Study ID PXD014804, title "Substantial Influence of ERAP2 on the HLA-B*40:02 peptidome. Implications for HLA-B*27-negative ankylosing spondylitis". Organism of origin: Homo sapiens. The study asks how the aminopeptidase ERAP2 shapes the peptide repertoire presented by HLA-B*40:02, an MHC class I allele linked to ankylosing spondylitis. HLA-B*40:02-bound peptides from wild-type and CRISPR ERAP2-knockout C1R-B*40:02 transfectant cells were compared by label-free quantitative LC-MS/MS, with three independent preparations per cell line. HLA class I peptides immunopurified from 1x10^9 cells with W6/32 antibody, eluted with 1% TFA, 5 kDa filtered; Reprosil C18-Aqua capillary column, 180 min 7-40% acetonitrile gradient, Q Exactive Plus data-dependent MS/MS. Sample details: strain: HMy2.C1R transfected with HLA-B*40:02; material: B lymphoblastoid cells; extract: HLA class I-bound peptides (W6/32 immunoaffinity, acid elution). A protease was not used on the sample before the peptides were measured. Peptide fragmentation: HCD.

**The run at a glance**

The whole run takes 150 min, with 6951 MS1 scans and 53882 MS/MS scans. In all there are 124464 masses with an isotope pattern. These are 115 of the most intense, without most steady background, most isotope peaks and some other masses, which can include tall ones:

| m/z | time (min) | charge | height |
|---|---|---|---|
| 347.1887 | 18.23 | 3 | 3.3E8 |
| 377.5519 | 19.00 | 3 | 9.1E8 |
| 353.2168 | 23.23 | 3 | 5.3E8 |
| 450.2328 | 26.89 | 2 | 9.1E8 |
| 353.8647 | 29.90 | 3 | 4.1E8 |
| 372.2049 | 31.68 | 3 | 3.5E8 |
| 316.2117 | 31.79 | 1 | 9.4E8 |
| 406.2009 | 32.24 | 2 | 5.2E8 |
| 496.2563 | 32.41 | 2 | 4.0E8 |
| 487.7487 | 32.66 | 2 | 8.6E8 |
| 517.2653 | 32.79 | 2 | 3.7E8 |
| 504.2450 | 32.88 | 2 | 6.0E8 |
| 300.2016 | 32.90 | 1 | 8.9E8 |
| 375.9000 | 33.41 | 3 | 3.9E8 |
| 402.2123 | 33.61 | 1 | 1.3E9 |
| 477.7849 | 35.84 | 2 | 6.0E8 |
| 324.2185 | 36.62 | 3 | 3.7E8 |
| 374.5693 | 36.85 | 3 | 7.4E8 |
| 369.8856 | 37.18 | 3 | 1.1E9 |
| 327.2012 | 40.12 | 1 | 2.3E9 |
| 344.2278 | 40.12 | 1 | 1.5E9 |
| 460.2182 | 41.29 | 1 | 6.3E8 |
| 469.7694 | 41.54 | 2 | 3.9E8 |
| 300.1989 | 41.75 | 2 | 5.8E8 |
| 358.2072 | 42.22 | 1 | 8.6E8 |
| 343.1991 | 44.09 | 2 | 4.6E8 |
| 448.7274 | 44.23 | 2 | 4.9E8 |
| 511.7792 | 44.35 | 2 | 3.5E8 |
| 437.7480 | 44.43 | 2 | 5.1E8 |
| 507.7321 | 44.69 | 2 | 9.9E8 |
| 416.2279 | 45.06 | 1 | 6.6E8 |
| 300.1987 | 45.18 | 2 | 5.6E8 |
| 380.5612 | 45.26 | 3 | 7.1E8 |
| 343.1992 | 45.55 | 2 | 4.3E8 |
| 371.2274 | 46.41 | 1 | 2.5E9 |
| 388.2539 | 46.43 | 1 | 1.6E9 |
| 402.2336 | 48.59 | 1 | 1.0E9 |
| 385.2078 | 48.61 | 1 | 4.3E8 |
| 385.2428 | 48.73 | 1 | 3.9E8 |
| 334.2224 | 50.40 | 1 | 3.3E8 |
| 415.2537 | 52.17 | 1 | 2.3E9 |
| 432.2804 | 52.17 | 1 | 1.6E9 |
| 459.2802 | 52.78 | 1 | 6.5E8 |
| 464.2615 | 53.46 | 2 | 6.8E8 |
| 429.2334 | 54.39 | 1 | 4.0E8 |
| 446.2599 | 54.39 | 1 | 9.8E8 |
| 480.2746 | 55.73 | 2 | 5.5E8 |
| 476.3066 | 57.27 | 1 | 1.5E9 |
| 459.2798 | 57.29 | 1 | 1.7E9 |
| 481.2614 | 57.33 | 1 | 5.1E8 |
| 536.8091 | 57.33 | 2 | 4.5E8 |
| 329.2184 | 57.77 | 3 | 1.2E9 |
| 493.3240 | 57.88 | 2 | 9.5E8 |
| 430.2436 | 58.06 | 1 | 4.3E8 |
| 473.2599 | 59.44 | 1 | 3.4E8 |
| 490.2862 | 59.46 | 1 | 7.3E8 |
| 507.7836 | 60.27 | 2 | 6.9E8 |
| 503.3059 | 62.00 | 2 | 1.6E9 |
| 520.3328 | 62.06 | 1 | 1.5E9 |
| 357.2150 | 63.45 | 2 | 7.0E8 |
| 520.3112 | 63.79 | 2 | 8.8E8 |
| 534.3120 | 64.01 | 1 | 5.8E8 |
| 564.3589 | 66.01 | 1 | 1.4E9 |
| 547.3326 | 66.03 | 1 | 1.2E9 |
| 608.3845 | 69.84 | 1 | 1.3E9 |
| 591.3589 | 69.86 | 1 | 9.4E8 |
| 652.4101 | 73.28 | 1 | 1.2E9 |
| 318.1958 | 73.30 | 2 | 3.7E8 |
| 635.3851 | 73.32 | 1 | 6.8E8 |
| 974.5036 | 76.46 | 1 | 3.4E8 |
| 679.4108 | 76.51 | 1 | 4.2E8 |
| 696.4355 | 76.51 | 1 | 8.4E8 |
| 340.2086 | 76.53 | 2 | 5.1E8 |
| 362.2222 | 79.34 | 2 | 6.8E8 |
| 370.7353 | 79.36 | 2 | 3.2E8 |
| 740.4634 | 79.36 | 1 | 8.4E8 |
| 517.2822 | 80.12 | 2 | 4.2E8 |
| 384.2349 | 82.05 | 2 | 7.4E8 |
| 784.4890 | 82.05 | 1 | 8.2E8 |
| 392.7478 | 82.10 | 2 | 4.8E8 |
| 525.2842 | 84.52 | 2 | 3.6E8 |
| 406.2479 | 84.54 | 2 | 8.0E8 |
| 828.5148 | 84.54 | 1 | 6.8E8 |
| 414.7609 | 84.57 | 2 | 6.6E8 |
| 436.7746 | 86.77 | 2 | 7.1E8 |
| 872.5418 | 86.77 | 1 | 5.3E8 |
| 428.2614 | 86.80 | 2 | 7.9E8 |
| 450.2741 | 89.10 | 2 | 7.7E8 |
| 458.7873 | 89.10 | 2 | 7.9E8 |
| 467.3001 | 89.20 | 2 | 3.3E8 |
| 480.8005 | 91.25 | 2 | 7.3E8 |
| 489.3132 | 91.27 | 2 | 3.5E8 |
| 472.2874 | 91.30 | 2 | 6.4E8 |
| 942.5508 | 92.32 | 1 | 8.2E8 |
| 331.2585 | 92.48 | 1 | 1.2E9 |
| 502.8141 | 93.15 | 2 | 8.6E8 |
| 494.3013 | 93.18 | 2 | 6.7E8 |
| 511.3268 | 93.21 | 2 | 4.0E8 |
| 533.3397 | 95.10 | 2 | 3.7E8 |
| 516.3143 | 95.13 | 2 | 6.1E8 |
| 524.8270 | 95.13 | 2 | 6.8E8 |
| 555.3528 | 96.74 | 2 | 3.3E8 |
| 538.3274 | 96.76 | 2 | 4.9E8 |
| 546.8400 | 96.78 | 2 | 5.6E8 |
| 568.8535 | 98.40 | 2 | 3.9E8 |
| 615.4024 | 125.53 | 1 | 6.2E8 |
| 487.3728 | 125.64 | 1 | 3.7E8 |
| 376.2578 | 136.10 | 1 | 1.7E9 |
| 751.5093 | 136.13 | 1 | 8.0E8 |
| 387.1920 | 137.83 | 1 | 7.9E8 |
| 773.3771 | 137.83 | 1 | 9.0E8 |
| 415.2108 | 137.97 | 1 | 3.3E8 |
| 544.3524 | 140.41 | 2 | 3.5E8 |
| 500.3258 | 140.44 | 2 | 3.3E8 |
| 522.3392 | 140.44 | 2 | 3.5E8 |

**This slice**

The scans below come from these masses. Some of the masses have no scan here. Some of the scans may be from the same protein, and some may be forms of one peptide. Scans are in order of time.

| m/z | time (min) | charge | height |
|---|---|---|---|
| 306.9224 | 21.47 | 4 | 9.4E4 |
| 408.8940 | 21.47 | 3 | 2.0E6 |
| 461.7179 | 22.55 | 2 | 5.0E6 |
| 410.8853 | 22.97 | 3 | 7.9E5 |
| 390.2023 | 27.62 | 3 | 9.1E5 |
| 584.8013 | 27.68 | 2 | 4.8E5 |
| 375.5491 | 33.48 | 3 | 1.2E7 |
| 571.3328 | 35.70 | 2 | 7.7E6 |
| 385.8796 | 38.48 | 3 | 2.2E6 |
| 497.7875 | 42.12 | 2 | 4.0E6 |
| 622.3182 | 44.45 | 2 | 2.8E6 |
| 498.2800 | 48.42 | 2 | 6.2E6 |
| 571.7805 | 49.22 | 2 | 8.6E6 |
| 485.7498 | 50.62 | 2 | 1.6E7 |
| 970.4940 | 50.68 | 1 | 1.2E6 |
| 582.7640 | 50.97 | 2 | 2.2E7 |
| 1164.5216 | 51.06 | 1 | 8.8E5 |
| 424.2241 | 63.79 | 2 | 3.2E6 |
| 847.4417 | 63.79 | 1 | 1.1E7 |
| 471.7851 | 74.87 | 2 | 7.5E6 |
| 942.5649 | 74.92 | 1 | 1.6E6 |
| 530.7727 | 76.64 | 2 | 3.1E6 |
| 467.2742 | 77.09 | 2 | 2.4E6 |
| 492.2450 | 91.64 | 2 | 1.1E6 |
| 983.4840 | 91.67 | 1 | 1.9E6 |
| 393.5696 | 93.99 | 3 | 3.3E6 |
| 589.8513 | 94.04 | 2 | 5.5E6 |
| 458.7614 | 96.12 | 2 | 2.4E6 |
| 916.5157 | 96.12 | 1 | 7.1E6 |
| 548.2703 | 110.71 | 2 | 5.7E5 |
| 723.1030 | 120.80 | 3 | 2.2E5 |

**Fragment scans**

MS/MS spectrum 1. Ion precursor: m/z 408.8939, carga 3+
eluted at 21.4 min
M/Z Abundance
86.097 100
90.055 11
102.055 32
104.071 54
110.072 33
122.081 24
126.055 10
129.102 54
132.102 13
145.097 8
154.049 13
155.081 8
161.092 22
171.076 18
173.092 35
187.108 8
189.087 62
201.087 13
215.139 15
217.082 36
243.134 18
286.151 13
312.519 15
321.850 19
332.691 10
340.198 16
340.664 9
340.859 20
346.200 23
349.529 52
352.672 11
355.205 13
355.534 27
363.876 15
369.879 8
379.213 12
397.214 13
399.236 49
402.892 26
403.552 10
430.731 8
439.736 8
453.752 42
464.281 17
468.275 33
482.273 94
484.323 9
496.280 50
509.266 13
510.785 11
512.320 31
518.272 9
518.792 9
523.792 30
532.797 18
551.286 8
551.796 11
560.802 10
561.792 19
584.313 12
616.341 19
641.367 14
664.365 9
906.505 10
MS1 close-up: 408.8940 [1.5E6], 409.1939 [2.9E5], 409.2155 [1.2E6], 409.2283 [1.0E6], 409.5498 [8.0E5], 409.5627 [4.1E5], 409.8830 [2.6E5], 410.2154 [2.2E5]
Peak annotations: 90.06 -> y1; 161.09 -> y2; 584.31 -> y6; 286.15 -> b2; 399.24 -> b3; 512.32 -> b4; 641.37 -> b5; 482.27 -> b8 2+; 532.80 -> b9 2+; 523.79 -> b9-H2O 2+; 484.32 -> a4; 402.89 -> prec-H2O 3+; 86.10 -> immonium L/I; 102.06 -> immonium E; 110.07 -> immonium H
Interpretation: RELIEKGHTAA, confident, 99%

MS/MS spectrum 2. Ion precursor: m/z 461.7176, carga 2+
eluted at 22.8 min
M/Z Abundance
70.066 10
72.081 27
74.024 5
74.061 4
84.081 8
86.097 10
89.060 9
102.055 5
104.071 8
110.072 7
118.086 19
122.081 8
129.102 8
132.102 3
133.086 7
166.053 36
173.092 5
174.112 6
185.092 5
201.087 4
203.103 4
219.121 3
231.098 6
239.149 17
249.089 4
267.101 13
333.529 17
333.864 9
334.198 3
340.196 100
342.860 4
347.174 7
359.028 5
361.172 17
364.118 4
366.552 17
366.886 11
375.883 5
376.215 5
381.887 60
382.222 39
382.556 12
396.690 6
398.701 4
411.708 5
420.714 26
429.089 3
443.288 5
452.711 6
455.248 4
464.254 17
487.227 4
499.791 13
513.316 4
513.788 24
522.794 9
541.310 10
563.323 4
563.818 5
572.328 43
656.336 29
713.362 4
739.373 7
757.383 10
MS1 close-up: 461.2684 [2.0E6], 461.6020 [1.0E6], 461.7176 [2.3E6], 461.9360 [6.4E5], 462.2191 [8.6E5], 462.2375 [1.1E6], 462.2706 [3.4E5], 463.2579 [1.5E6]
Peak annotations: 166.05 -> y1; 267.10 -> y2; 201.09 -> b2; 541.31 -> b5; 656.34 -> b6; 757.38 -> b7; 203.10 -> y2-CH4SO; 249.09 -> y2-H2O; 364.12 -> y3-H2O; 739.37 -> b7-H2O; 173.09 -> a2; 513.32 -> a5; 452.71 -> prec-H2O 2+; 74.06 -> immonium T; 86.10 -> immonium L/I; 102.06 -> immonium E
Interpretation: AERALDTM[Oxidation], confident, 99%

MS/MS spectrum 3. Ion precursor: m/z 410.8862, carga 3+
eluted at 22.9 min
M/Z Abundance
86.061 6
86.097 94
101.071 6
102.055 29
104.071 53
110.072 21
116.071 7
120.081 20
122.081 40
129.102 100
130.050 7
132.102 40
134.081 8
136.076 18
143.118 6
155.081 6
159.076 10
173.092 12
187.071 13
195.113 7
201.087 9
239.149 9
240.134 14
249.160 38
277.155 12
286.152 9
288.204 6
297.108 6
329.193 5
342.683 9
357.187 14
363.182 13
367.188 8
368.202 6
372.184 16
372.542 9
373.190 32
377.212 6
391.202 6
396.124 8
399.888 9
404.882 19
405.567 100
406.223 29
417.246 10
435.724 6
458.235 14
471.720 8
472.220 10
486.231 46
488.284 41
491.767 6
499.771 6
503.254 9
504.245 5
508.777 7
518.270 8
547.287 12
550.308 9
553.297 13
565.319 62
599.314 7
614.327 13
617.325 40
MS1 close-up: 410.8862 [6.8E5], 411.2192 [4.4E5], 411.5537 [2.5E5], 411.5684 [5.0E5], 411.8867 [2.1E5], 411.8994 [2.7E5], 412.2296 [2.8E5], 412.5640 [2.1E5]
Peak annotations: 132.10 -> y1; 288.20 -> y2; 417.25 -> y3; 488.28 -> y4; 617.33 -> y5; 286.15 -> b2; 357.19 -> b3; 486.23 -> b4; 614.33 -> b5; 372.18 -> b6 2+; 599.31 -> y5-H2O; 363.18 -> b6-H2O 2+; 329.19 -> a3; 458.24 -> a4; 404.88 -> prec-H2O 3+; 86.10 -> immonium L/I; 102.06 -> immonium E
Interpretation: REAEKEAERL, confident, 99%

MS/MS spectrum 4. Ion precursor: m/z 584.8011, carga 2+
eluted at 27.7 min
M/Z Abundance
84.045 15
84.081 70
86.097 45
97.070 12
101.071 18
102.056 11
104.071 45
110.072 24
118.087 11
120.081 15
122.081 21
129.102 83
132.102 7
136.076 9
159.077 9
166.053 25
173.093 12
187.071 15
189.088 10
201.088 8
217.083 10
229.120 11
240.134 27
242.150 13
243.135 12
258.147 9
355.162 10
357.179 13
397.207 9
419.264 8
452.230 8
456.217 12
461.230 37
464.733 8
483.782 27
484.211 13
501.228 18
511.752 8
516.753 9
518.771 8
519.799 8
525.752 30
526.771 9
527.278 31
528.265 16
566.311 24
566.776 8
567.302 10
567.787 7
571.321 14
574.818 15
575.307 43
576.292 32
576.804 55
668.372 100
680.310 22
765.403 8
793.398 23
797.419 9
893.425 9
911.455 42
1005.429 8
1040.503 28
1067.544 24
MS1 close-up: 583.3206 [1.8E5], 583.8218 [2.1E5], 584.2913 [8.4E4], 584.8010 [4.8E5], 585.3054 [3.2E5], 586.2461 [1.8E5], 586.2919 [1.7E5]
Peak annotations: 132.10 -> y1; 571.32 -> y5; 668.37 -> y6; 797.42 -> y7; 911.46 -> y8; 1040.50 -> y9; 258.15 -> b2; 501.23 -> b4; 243.14 -> y2-H2O; 511.75 -> y9-H2O 2+; 240.13 -> b2-H2O; 355.16 -> b3-NH3; 484.21 -> b4-NH3; 576.29 -> prec-NH3 2+; 84.05 -> immonium E-H2O; 84.08 -> immonium K-NH3; 86.10 -> immonium L/I; 102.06 -> immonium E
Interpretation: KENEPPGREL, confident, 99%

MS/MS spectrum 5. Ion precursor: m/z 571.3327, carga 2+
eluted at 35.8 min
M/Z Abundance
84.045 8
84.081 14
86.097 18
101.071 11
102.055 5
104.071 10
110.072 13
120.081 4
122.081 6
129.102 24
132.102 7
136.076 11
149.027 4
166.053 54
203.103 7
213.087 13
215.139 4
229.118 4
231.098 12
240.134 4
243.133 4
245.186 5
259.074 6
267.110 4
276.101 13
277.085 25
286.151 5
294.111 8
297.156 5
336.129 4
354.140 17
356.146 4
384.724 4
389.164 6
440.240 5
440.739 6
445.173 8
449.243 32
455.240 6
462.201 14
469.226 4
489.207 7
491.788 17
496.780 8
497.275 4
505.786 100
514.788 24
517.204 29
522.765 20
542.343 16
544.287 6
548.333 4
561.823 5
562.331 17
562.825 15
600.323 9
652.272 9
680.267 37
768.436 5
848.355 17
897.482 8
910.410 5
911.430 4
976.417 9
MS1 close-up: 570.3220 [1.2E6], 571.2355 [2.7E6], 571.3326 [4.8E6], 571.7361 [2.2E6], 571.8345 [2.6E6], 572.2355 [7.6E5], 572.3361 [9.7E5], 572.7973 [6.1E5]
Peak annotations: 132.10 -> y1; 245.19 -> y2; 600.32 -> y5; 286.15 -> b2; 542.34 -> b4; 768.44 -> b6; 384.72 -> b6 2+; 897.48 -> b7; 449.24 -> b7 2+; 505.79 -> b8 2+; 440.24 -> b7-H2O 2+; 496.78 -> b8-H2O 2+; 497.28 -> b8-NH3 2+; 562.33 -> prec-H2O 2+; 562.83 -> prec-NH3 2+; 356.15 -> int. PEE; 469.23 -> int. PEEL; 84.05 -> immonium E-H2O; 84.08 -> immonium K-NH3; 86.10 -> immonium L/I; 102.06 -> immonium E; 440.74 -> b7-H2O 2+ M+1
Interpretation: REKKPEELL, probable, 90%; else REKKPEELI, unlikely, 10%
The sequence fits with Ile and with Leu.

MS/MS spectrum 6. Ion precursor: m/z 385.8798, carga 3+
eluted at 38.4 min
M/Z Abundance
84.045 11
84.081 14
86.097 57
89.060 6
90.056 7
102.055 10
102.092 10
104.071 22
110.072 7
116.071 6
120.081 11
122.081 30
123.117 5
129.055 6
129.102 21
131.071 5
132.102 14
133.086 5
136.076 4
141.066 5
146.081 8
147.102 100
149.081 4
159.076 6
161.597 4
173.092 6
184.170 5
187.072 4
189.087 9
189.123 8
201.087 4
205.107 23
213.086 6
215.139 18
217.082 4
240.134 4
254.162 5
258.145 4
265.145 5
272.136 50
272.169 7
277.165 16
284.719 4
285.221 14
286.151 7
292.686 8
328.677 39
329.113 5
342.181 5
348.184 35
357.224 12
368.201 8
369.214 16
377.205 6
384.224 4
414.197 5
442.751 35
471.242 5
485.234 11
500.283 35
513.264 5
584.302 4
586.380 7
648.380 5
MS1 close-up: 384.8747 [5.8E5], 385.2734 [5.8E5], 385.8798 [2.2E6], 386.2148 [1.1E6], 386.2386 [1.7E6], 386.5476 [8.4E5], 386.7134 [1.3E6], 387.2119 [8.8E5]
Peak annotations: 132.10 -> y1; 500.28 -> y4; 442.75 -> y7 2+; 272.14 -> b2; 328.68 -> b5 2+; 377.21 -> b6 2+; 368.20 -> b6-H2O 2+; 357.22 -> a3; 86.10 -> immonium L/I
Interpretation: RDIRDPRDL, probable, 95%

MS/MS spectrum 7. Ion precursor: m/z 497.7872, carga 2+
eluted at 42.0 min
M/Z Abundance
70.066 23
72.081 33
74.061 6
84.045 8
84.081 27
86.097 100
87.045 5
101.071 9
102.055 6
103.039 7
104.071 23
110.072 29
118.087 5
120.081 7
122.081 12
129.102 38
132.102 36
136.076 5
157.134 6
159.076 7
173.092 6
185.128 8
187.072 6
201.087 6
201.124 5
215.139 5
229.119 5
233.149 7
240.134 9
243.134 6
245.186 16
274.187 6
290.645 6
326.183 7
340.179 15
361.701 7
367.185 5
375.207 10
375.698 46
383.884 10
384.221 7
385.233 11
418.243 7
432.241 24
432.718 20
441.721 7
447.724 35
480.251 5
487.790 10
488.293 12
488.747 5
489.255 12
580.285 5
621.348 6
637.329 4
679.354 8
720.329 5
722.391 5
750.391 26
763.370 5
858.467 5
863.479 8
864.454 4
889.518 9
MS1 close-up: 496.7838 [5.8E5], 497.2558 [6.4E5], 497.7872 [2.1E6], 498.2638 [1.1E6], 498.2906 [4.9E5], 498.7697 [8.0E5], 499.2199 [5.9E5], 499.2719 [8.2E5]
Peak annotations: 132.10 -> y1; 245.19 -> y2; 580.29 -> b5; 290.65 -> b5 2+; 679.35 -> b6; 340.18 -> b6 2+; 750.39 -> b7; 375.70 -> b7 2+; 863.48 -> b8; 432.24 -> b8 2+; 240.13 -> b2-H2O; 367.19 -> b7-NH3 2+; 722.39 -> a7; 157.13 -> int. AL-CO; 159.08 -> int. EG-CO; 185.13 -> int. AL; 187.07 -> int. EG; 72.08 -> immonium V; 84.05 -> immonium E-H2O; 84.08 -> immonium K-NH3; 86.10 -> immonium L/I; 101.07 -> immonium Q; 102.06 -> immonium E; 110.07 -> immonium H
Interpretation: KEGHQVALL, probable, 95%

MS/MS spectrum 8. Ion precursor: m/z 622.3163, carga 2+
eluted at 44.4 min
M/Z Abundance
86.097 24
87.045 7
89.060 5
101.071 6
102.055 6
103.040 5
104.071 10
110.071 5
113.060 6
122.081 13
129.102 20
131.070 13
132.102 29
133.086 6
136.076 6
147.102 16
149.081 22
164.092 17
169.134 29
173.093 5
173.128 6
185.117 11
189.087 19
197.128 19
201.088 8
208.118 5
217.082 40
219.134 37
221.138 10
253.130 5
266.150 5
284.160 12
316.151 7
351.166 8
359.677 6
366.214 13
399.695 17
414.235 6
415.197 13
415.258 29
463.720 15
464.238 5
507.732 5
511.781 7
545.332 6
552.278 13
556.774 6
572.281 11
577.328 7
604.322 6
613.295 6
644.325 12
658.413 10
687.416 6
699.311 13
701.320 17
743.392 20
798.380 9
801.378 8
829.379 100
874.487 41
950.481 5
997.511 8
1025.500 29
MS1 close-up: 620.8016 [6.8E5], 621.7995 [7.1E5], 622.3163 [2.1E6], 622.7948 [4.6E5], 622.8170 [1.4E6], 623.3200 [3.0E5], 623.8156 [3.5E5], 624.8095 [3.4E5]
Peak annotations: 132.10 -> y1; 219.13 -> y2; 415.26 -> y4; 572.28 -> b5; 701.32 -> b6; 351.17 -> b6 2+; 829.38 -> b7; 415.20 -> b7 2+; 463.72 -> b8 2+; 1025.50 -> b9; 556.77 -> b10 2+; 997.51 -> a9; 266.15 -> int. PVS-H2O; 284.16 -> int. PVS; 86.10 -> immonium L/I; 101.07 -> immonium Q; 102.06 -> immonium E
Interpretation: REASQEQPVSL, confident, 99%

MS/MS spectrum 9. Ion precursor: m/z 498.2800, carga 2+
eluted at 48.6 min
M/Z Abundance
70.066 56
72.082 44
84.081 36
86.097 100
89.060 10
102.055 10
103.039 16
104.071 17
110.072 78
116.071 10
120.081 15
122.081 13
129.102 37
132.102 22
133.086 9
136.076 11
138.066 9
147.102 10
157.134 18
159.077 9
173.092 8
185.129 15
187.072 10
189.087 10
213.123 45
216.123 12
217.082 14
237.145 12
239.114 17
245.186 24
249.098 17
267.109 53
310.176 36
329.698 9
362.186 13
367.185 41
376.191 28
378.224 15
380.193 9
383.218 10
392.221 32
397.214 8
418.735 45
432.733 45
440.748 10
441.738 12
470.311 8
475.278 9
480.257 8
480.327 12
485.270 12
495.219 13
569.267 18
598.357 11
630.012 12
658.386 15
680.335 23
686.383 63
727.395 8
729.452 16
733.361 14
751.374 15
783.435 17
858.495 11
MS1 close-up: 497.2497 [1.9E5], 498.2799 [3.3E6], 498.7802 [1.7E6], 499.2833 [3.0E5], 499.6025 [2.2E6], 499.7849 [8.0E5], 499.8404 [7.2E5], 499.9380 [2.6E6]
Peak annotations: 132.10 -> y1; 245.19 -> y2; 729.45 -> y7; 858.50 -> y8; 267.11 -> b2; 380.19 -> b3; 495.22 -> b4; 680.34 -> b6; 751.37 -> b7; 376.19 -> b7 2+; 432.73 -> b8 2+; 598.36 -> y6-H2O; 249.10 -> b2-H2O; 362.19 -> b3-H2O; 733.36 -> b7-H2O; 367.19 -> b7-H2O 2+; 239.11 -> a2; 157.13 -> int. AL-CO; 185.13 -> int. AL; 84.08 -> immonium K-NH3; 86.10 -> immonium L/I; 102.06 -> immonium E; 110.07 -> immonium H
Interpretation: HEIDGKALL, confident, 99%

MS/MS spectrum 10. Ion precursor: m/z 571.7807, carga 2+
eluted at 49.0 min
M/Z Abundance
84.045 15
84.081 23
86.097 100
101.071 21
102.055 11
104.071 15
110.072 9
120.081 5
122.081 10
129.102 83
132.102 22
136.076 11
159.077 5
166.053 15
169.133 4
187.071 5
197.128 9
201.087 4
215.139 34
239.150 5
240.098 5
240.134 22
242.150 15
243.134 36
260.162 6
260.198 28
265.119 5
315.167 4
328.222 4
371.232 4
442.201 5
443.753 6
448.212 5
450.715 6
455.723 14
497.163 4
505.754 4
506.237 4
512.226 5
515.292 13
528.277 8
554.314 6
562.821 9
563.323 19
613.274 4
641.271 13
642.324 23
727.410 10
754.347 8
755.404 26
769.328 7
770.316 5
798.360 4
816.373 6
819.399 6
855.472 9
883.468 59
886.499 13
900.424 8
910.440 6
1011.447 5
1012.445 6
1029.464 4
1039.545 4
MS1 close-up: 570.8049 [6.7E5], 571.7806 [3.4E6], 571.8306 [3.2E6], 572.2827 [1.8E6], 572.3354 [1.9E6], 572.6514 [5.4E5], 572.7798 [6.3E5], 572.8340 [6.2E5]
Peak annotations: 132.10 -> y1; 260.16 -> y2; 900.42 -> y7; 450.72 -> y7 2+; 1029.46 -> y8; 243.13 -> b2; 641.27 -> b5; 754.35 -> b6; 442.20 -> b7 2+; 1011.45 -> b8; 506.24 -> b8 2+; 242.15 -> y2-H2O; 1012.45 -> y8-NH3; 819.40 -> b7-CH4SO; 215.14 -> a2; 613.27 -> a5; 512.23 -> int. NM[Oxidation]HI; 84.05 -> immonium E-H2O; 86.10 -> immonium L/I; 101.07 -> immonium Q; 102.06 -> immonium E; 110.07 -> immonium H
Interpretation: LENM[Oxidation]HIEQL, confident, 99%

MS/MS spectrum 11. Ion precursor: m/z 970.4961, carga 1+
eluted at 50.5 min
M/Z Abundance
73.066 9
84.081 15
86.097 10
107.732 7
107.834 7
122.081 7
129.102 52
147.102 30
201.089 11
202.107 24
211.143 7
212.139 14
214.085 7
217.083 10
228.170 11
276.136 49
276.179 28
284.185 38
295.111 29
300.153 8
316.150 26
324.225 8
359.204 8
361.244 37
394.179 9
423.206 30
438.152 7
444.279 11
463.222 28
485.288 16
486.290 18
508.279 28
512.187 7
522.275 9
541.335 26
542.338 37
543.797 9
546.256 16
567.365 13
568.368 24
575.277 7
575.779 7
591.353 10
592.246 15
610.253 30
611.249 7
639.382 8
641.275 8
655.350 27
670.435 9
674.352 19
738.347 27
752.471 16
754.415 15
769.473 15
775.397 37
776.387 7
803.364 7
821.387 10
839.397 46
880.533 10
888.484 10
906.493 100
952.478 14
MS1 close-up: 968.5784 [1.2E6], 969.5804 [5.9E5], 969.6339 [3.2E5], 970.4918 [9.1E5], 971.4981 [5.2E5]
Peak annotations: 361.24 -> y3; 508.28 -> y4; 655.35 -> y5; 754.42 -> y6; 217.08 -> b2; 316.15 -> b3; 463.22 -> b4; 610.25 -> b5; 738.35 -> b6; 839.40 -> b7; 444.28 -> y4-CH4SO; 591.35 -> y5-CH4SO; 546.26 -> b5-CH4SO; 592.25 -> b5-H2O; 674.35 -> b6-CH4SO; 775.40 -> b7-CH4SO; 821.39 -> b7-H2O; 906.49 -> prec-CH4SO; 952.48 -> prec-H2O; 394.18 -> int. VFM[Oxidation]; 423.21 -> int. FM[Oxidation]K; 522.28 -> int. VFM[Oxidation]K; 84.08 -> immonium K-NH3; 86.10 -> immonium L/I
Interpretation: SEVFM[Oxidation]KTL, confident, 99%

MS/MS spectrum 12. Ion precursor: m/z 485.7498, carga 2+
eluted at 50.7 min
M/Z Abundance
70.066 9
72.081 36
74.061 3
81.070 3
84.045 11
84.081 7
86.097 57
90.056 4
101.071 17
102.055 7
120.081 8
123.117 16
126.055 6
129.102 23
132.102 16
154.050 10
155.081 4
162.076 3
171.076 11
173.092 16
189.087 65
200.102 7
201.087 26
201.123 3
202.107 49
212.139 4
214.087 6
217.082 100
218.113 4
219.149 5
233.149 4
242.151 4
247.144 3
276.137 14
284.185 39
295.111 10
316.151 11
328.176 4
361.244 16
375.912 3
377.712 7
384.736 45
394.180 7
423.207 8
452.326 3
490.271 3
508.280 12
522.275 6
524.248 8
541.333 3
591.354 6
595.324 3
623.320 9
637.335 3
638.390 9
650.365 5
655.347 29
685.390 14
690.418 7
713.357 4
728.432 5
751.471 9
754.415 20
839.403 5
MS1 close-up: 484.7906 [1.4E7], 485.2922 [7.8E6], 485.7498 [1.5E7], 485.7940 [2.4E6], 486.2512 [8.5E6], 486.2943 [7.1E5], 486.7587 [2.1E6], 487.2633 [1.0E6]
Same neutral mass as scan 11, at another charge and at about the same time. Shared peaks include that scan's b2, b3, b7, y3, y4, y5 and y6.
Peak annotations: 132.10 -> y1; 233.15 -> y2; 361.24 -> y3; 508.28 -> y4; 655.35 -> y5; 328.18 -> y5 2+; 754.42 -> y6; 377.71 -> y6 2+; 217.08 -> b2; 316.15 -> b3; 839.40 -> b7; 490.27 -> y4-H2O; 591.35 -> y5-CH4SO; 637.34 -> y5-H2O; 690.42 -> y6-CH4SO; 189.09 -> a2; 219.15 -> int. VF-CO; 247.14 -> int. VF; 276.14 -> int. M[Oxidation]K; 295.11 -> int. FM[Oxidation]; 394.18 -> int. VFM[Oxidation]; 423.21 -> int. FM[Oxidation]K; 522.28 -> int. VFM[Oxidation]K; 72.08 -> immonium V; 74.06 -> immonium T; 84.05 -> immonium E-H2O; 84.08 -> immonium K-NH3; 86.10 -> immonium L/I; 102.06 -> immonium E; 120.08 -> immonium F
Interpretation: SEVFM[Oxidation]KTL, confident, 99%

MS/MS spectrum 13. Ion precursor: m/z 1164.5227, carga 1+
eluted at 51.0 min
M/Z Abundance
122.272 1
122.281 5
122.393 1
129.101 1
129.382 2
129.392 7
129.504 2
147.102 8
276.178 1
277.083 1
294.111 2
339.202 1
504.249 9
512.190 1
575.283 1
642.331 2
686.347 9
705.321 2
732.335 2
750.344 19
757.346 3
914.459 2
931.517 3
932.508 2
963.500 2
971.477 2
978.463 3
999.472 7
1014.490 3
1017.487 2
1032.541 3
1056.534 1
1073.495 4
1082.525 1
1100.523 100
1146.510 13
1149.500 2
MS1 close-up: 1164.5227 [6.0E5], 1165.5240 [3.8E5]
Peak annotations: 750.34 -> y6; 978.46 -> y8; 757.35 -> b7; 999.47 -> b9; 277.08 -> y2-H2O; 686.35 -> y6-CH4SO; 732.34 -> y6-H2O; 914.46 -> y8-CH4SO; 971.48 -> a9; 1100.52 -> prec-CH4SO; 1146.51 -> prec-H2O
Interpretation: GELDARDLEM[Oxidation], confident, 99%

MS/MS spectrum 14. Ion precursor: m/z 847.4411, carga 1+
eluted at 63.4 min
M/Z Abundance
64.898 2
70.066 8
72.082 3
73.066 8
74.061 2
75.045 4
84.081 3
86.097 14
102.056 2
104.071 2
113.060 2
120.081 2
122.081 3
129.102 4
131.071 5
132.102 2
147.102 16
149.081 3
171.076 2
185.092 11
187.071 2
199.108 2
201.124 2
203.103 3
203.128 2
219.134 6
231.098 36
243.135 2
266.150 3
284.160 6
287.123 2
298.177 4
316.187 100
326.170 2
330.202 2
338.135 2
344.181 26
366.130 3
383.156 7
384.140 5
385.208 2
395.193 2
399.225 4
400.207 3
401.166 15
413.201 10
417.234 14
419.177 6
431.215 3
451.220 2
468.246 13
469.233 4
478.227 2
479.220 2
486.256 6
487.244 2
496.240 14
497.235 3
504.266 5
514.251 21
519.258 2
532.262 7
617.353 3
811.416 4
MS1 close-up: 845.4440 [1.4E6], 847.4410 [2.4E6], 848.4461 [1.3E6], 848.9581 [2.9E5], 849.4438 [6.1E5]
Peak annotations: 132.10 -> y1; 219.13 -> y2; 316.19 -> y3; 417.23 -> y4; 504.27 -> y5; 617.35 -> y6; 231.10 -> b2; 344.18 -> b3; 431.22 -> b4; 532.26 -> b5; 201.12 -> y2-H2O; 298.18 -> y3-H2O; 399.23 -> y4-H2O; 486.26 -> y5-H2O; 413.20 -> b4-H2O; 514.25 -> b5-H2O; 74.06 -> a1; 203.10 -> a2; 185.09 -> int. PS; 199.11 -> int. TP; 243.14 -> int. EI; 70.07 -> immonium P; 86.10 -> immonium L/I; 102.06 -> immonium E
Interpretation: TEISTPSL, confident, 99%

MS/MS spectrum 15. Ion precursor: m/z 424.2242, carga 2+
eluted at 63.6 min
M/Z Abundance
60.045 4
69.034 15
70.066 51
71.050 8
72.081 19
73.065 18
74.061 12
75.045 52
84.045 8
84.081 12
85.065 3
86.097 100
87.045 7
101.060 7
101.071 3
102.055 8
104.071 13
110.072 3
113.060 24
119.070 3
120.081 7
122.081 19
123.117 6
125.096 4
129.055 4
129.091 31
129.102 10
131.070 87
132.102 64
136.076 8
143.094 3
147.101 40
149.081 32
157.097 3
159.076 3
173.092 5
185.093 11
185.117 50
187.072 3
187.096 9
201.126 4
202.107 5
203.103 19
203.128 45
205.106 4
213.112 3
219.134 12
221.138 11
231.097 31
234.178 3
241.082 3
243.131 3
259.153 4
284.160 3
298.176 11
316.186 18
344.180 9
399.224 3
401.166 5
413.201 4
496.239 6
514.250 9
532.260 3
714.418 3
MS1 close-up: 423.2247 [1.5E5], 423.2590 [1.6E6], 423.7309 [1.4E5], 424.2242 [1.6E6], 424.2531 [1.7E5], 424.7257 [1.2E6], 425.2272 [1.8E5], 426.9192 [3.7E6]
Same neutral mass as scan 14, at another charge and at about the same time. Recurring here: that scan's b2, b3, b5, y1, y2 and y3.
Peak annotations: 132.10 -> y1; 219.13 -> y2; 316.19 -> y3; 231.10 -> b2; 344.18 -> b3; 532.26 -> b5; 201.13 -> y2-H2O; 298.18 -> y3-H2O; 399.22 -> y4-H2O; 413.20 -> b4-H2O; 514.25 -> b5-H2O; 74.06 -> a1; 203.10 -> a2; 60.05 -> immonium S; 70.07 -> immonium P; 84.05 -> immonium E-H2O; 86.10 -> immonium L/I; 102.06 -> immonium E
Interpretation: TEISTPSL, confident, 98%

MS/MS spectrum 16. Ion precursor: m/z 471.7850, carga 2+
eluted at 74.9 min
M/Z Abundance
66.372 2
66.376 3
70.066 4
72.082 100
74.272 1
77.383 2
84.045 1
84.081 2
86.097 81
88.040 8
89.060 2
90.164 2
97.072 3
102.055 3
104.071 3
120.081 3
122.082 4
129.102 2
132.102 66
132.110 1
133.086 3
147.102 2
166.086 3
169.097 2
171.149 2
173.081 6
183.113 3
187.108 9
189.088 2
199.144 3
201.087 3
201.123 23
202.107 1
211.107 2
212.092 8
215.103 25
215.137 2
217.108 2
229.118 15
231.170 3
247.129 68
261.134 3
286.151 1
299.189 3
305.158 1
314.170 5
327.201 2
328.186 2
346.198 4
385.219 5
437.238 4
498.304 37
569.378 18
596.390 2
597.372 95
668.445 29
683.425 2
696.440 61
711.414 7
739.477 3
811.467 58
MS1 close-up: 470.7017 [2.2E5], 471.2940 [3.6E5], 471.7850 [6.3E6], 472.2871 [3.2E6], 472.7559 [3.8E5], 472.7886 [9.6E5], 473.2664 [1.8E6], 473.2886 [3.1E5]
Peak annotations: 132.10 -> y1; 247.13 -> y2; 346.20 -> y3; 286.15 -> b2; 385.22 -> b3; 498.30 -> b4; 597.37 -> b5; 299.19 -> b5 2+; 696.44 -> b6; 811.47 -> b7; 229.12 -> y2-H2O; 328.19 -> y3-H2O; 569.38 -> a5; 668.45 -> a6; 171.15 -> int. VV-CO; 187.11 -> int. VD-CO; 199.14 -> int. VV; 215.10 -> int. VD; 314.17 -> int. VVD; 72.08 -> immonium V; 84.05 -> immonium E-H2O; 86.10 -> immonium L/I; 88.04 -> immonium D; 102.06 -> immonium E
Interpretation: REVIVVDL, confident, 98%

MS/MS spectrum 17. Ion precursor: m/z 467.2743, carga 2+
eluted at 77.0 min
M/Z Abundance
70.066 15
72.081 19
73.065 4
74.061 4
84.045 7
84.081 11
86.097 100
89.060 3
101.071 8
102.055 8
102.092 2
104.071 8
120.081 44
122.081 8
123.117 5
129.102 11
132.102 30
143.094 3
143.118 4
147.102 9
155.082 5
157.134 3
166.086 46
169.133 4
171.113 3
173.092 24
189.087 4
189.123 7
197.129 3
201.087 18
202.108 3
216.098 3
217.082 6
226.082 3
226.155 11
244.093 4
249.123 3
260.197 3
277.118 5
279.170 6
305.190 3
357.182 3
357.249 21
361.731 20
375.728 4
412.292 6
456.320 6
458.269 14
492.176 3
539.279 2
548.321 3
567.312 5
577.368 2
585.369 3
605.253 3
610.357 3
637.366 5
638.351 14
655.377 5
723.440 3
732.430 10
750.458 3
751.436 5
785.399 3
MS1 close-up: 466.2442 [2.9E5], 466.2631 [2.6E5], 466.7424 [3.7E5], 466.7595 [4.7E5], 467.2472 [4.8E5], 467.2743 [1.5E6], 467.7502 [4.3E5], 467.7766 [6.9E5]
Peak annotations: 166.09 -> y1; 279.17 -> y2; 577.37 -> y5; 244.09 -> b2; 655.38 -> b6; 226.08 -> b2-H2O; 567.31 -> b5-NH3; 637.37 -> b6-H2O; 638.35 -> b6-NH3; 751.44 -> b7-NH3; 375.73 -> b7-H2O 2+; 101.07 -> a1; 216.10 -> a2; 458.27 -> prec-H2O 2+; 143.12 -> int. VA-CO; 171.11 -> int. VA; 412.29 -> int. IKVA; 72.08 -> immonium V; 84.05 -> immonium Q-NH3; 84.08 -> immonium K-NH3; 86.10 -> immonium L/I; 120.08 -> immonium F
Interpretation: QDIKVAIF, probable, 95%

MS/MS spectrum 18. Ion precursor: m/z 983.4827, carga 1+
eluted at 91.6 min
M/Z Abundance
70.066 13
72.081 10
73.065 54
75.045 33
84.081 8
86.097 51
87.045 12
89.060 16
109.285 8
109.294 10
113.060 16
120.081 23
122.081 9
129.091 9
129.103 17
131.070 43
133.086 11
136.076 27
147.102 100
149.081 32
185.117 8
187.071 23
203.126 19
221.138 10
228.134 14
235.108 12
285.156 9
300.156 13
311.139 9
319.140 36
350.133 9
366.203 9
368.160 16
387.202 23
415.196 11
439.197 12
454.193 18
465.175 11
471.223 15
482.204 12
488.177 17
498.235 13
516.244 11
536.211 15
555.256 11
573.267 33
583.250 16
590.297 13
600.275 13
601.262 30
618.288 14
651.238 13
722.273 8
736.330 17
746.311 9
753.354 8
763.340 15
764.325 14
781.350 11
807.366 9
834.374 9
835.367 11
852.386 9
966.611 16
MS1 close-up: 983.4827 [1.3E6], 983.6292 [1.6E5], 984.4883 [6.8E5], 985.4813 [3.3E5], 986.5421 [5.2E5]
Peak annotations: 366.20 -> y3; 187.07 -> b2; 300.16 -> b3; 471.22 -> b5; 618.29 -> b6; 781.35 -> b7; 852.39 -> b8; 454.19 -> b5-NH3; 600.28 -> b6-H2O; 601.26 -> b6-NH3; 763.34 -> b7-H2O; 764.33 -> b7-NH3; 834.37 -> b8-H2O; 835.37 -> b8-NH3; 590.30 -> a6; 753.35 -> a7; 285.16 -> int. LNG; 319.14 -> int. NGF; 368.16 -> int. GFY; 439.20 -> int. GFYA; 482.20 -> int. NGFY; 86.10 -> immonium L/I; 120.08 -> immonium F; 136.08 -> immonium Y
Interpretation: GELNGFYAL, confident, 99%

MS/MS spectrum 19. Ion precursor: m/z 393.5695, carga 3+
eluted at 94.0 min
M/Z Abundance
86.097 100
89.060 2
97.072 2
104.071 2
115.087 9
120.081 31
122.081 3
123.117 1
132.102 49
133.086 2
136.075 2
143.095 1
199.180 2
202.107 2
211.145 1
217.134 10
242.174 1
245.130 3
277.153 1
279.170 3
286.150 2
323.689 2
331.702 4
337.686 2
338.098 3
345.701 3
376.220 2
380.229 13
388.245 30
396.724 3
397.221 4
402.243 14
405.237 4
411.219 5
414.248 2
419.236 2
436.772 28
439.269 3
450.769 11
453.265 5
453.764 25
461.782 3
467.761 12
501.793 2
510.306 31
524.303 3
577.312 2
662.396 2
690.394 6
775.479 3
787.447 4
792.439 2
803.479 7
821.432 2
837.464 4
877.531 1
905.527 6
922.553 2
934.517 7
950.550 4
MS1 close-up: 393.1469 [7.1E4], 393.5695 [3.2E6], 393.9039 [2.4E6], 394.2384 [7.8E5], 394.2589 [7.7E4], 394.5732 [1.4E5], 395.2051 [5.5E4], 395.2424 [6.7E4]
Peak annotations: 132.10 -> y1; 279.17 -> y2; 376.22 -> y3; 286.15 -> b2; 414.25 -> b3; 577.31 -> b4; 690.39 -> b5; 345.70 -> b5 2+; 803.48 -> b6; 402.24 -> b6 2+; 450.77 -> b7 2+; 524.30 -> b8 2+; 397.22 -> b3-NH3; 662.40 -> a5; 775.48 -> a6; 211.15 -> int. LP; 217.13 -> int. PF-CO; 245.13 -> int. PF; 277.15 -> int. YL; 86.10 -> immonium L/I; 120.08 -> immonium F; 136.08 -> immonium Y
Interpretation: REKYLLPFL, confident, 99%

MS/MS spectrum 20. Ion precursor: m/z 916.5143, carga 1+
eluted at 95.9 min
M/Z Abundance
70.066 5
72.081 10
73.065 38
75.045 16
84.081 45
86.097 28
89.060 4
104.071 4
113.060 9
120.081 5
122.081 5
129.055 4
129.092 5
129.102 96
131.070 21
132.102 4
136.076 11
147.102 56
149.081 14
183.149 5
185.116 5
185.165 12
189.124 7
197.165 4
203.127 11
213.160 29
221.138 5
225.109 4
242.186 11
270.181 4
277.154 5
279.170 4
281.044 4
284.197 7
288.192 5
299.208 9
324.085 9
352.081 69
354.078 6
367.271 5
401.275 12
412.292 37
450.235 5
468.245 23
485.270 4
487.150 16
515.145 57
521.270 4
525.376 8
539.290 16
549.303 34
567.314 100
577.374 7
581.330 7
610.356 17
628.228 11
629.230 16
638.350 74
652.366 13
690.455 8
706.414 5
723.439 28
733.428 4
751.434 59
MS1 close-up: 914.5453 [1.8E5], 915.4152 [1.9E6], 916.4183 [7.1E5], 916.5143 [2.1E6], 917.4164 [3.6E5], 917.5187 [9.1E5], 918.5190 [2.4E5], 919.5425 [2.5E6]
Relative to scan 17, this peptide measures about 17.03 Da lighter. The peaks in common include scan 17's y2 and y5. Moved by the same mass: scan 17's b6 to 638.35.
Peak annotations: 279.17 -> y2; 577.37 -> y5; 690.46 -> y6; 468.25 -> b4; 567.31 -> b5; 638.35 -> b6; 751.43 -> b7; 450.24 -> b4-H2O; 549.30 -> b5-H2O; 733.43 -> b7-H2O; 610.36 -> a6; 723.44 -> a7; 284.20 -> int. VAI; 299.21 -> int. KVA; 412.29 -> int. IKVA; 72.08 -> immonium V; 84.08 -> immonium K-NH3; 86.10 -> immonium L/I; 120.08 -> immonium F
Interpretation: [Gln->pyro-Glu]-QDIKVAIF, confident, 99%

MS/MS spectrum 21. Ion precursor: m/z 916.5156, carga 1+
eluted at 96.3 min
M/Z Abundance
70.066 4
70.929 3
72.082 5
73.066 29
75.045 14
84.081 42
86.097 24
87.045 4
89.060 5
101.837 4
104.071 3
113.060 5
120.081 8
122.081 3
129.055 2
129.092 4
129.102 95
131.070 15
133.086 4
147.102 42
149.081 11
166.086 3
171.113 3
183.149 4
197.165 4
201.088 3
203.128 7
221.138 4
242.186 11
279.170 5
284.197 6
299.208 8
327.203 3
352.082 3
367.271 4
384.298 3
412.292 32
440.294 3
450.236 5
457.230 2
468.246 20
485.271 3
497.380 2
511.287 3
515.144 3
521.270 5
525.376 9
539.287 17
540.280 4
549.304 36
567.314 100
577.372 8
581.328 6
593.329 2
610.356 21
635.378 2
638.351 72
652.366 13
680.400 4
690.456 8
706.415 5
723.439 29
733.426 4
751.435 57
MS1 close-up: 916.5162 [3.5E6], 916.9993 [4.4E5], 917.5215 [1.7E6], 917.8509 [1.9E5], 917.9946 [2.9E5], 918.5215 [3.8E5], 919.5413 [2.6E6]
Same precursor as scan 20 and at about the same time. The peaks in common include scan 20's b4, b5, b6, b7, y2, y5 and y6.
Peak annotations: 166.09 -> y1; 279.17 -> y2; 577.37 -> y5; 690.46 -> y6; 468.25 -> b4; 567.31 -> b5; 638.35 -> b6; 751.44 -> b7; 450.24 -> b4-H2O; 549.30 -> b5-H2O; 733.43 -> b7-H2O; 610.36 -> a6; 723.44 -> a7; 171.11 -> int. VA; 242.19 -> int. IK; 284.20 -> int. VAI; 299.21 -> int. KVA; 412.29 -> int. IKVA; 72.08 -> immonium V; 84.08 -> immonium K-NH3; 86.10 -> immonium L/I; 120.08 -> immonium F
Interpretation: [Gln->pyro-Glu]-QDIKVAIF, confident, 99%

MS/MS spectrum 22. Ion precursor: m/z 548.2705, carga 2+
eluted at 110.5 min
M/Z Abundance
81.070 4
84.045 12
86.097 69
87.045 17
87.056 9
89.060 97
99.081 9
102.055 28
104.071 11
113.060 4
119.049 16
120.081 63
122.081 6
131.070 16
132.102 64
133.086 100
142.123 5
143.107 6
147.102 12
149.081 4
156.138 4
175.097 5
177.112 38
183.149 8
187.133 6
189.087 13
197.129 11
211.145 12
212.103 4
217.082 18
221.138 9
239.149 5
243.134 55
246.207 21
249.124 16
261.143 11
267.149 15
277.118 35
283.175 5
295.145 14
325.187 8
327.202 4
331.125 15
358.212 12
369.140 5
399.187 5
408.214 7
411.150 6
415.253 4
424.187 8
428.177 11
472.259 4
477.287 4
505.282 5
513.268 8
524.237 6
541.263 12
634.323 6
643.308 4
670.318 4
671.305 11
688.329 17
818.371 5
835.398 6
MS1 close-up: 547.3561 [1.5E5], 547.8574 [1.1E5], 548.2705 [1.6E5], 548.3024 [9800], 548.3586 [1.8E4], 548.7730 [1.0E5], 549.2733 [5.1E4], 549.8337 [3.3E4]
Peak annotations: 132.10 -> y1; 261.14 -> y2; 408.21 -> y3; 217.08 -> b2; 331.13 -> b3; 428.18 -> b4; 541.26 -> b5; 688.33 -> b6; 835.40 -> b7; 243.13 -> y2-H2O; 411.15 -> b4-NH3; 524.24 -> b5-NH3; 670.32 -> b6-H2O; 671.31 -> b6-NH3; 818.37 -> b7-NH3; 189.09 -> a2; 513.27 -> a5; 325.19 -> int. NPL; 358.21 -> int. PLF; 424.19 -> int. FFE; 472.26 -> int. NPLF; 505.28 -> int. PLFF; 634.32 -> int. PLFFE; 84.05 -> immonium E-H2O; 86.10 -> immonium L/I; 87.06 -> immonium N; 102.06 -> immonium E; 120.08 -> immonium F
Interpretation: SENPLFFEL, confident, 99%

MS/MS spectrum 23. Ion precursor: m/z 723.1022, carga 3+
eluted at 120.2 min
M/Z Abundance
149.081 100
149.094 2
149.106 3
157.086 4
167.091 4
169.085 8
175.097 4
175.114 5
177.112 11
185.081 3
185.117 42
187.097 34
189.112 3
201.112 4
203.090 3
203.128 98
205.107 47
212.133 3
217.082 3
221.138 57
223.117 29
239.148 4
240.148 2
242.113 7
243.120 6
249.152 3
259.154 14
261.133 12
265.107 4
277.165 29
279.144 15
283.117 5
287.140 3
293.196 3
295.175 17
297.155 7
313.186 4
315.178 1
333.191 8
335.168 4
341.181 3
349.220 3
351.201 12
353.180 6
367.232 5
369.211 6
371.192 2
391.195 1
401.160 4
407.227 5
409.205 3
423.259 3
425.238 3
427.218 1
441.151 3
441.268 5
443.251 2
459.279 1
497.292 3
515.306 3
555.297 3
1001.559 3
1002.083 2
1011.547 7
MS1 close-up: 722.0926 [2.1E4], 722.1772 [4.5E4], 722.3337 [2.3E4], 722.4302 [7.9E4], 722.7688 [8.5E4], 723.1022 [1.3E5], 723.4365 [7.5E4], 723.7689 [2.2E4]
Peak annotations: nothing assigned
Interpretation: no confident match

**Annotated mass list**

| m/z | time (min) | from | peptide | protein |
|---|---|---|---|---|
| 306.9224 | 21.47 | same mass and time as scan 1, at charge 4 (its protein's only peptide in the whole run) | RELIEKGHTAA | MYO1G (rests on one peptide) |
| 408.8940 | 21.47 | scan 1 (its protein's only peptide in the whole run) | RELIEKGHTAA | MYO1G (rests on one peptide) |
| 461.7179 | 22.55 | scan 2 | AERALDTM[Oxidation] | PABPC1 (or a close relative) |
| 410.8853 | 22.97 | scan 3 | REAEKEAERL | KAT6B |
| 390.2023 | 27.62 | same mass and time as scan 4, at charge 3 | KENEPPGREL | CDCA5 |
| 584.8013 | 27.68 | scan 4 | KENEPPGREL | CDCA5 |
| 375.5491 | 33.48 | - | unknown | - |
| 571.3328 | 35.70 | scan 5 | REKKPEELL | KAT6B (or a close relative) |
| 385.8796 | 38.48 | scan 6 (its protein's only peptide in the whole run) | RDIRDPRDL | NCOA5 (rests on one peptide) |
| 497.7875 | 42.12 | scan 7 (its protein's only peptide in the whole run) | KEGHQVALL | DDX19A (or a close relative) (rests on one peptide) |
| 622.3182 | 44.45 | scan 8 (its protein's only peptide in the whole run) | REASQEQPVSL | URB2 (rests on one peptide) |
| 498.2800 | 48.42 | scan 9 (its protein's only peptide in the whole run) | HEIDGKALL | SCMH1 (or a close relative) (rests on one peptide) |
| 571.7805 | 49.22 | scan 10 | LENM[Oxidation]HIEQL | NCOA7 |
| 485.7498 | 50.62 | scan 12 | SEVFM[Oxidation]KTL | POLR2D |
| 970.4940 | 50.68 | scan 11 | SEVFM[Oxidation]KTL | POLR2D |
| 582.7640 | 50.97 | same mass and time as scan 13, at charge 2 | GELDARDLEM[Oxidation] | CDCA5 |
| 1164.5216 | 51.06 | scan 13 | GELDARDLEM[Oxidation] | CDCA5 |
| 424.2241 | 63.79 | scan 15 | TEISTPSL | TASL |
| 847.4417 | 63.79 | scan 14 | TEISTPSL | TASL |
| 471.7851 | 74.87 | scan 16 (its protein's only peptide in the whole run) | REVIVVDL | C2orf74 (rests on one peptide) |
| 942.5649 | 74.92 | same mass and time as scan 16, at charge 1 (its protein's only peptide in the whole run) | REVIVVDL | C2orf74 (rests on one peptide) |
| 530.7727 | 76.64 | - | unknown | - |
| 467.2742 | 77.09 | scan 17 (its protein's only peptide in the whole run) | QDIKVAIF | TRIM24 (rests on one peptide) |
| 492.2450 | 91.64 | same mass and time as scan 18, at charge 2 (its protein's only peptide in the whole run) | GELNGFYAL | RMI1 (rests on one peptide) |
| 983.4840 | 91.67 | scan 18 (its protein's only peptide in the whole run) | GELNGFYAL | RMI1 (rests on one peptide) |
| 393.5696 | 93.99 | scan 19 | REKYLLPFL | LAPTM5 |
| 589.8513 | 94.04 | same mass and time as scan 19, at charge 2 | REKYLLPFL | LAPTM5 |
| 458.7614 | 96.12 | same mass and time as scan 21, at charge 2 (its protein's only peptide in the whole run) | [Gln->pyro-Glu]-QDIKVAIF | TRIM24 (rests on one peptide) |
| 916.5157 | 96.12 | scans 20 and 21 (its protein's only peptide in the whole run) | [Gln->pyro-Glu]-QDIKVAIF | TRIM24 (rests on one peptide) |
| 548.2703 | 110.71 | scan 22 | SENPLFFEL | ZNF654 |
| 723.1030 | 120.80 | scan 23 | unknown | - |

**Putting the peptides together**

- Scans 3 and 5: 2 peptides of Histone acetyltransferase KAT6B (KAT6B, Q8WYB5). These scans cover residues 227-235 and 1002-1011 of its 2073 residues. 1 of the peptides could also come from a close relative.
- Scans 4 and 13: 2 peptides of Sororin (CDCA5, Q96FF9). These scans cover residues 88-97 and 129-138 of its 252 residues.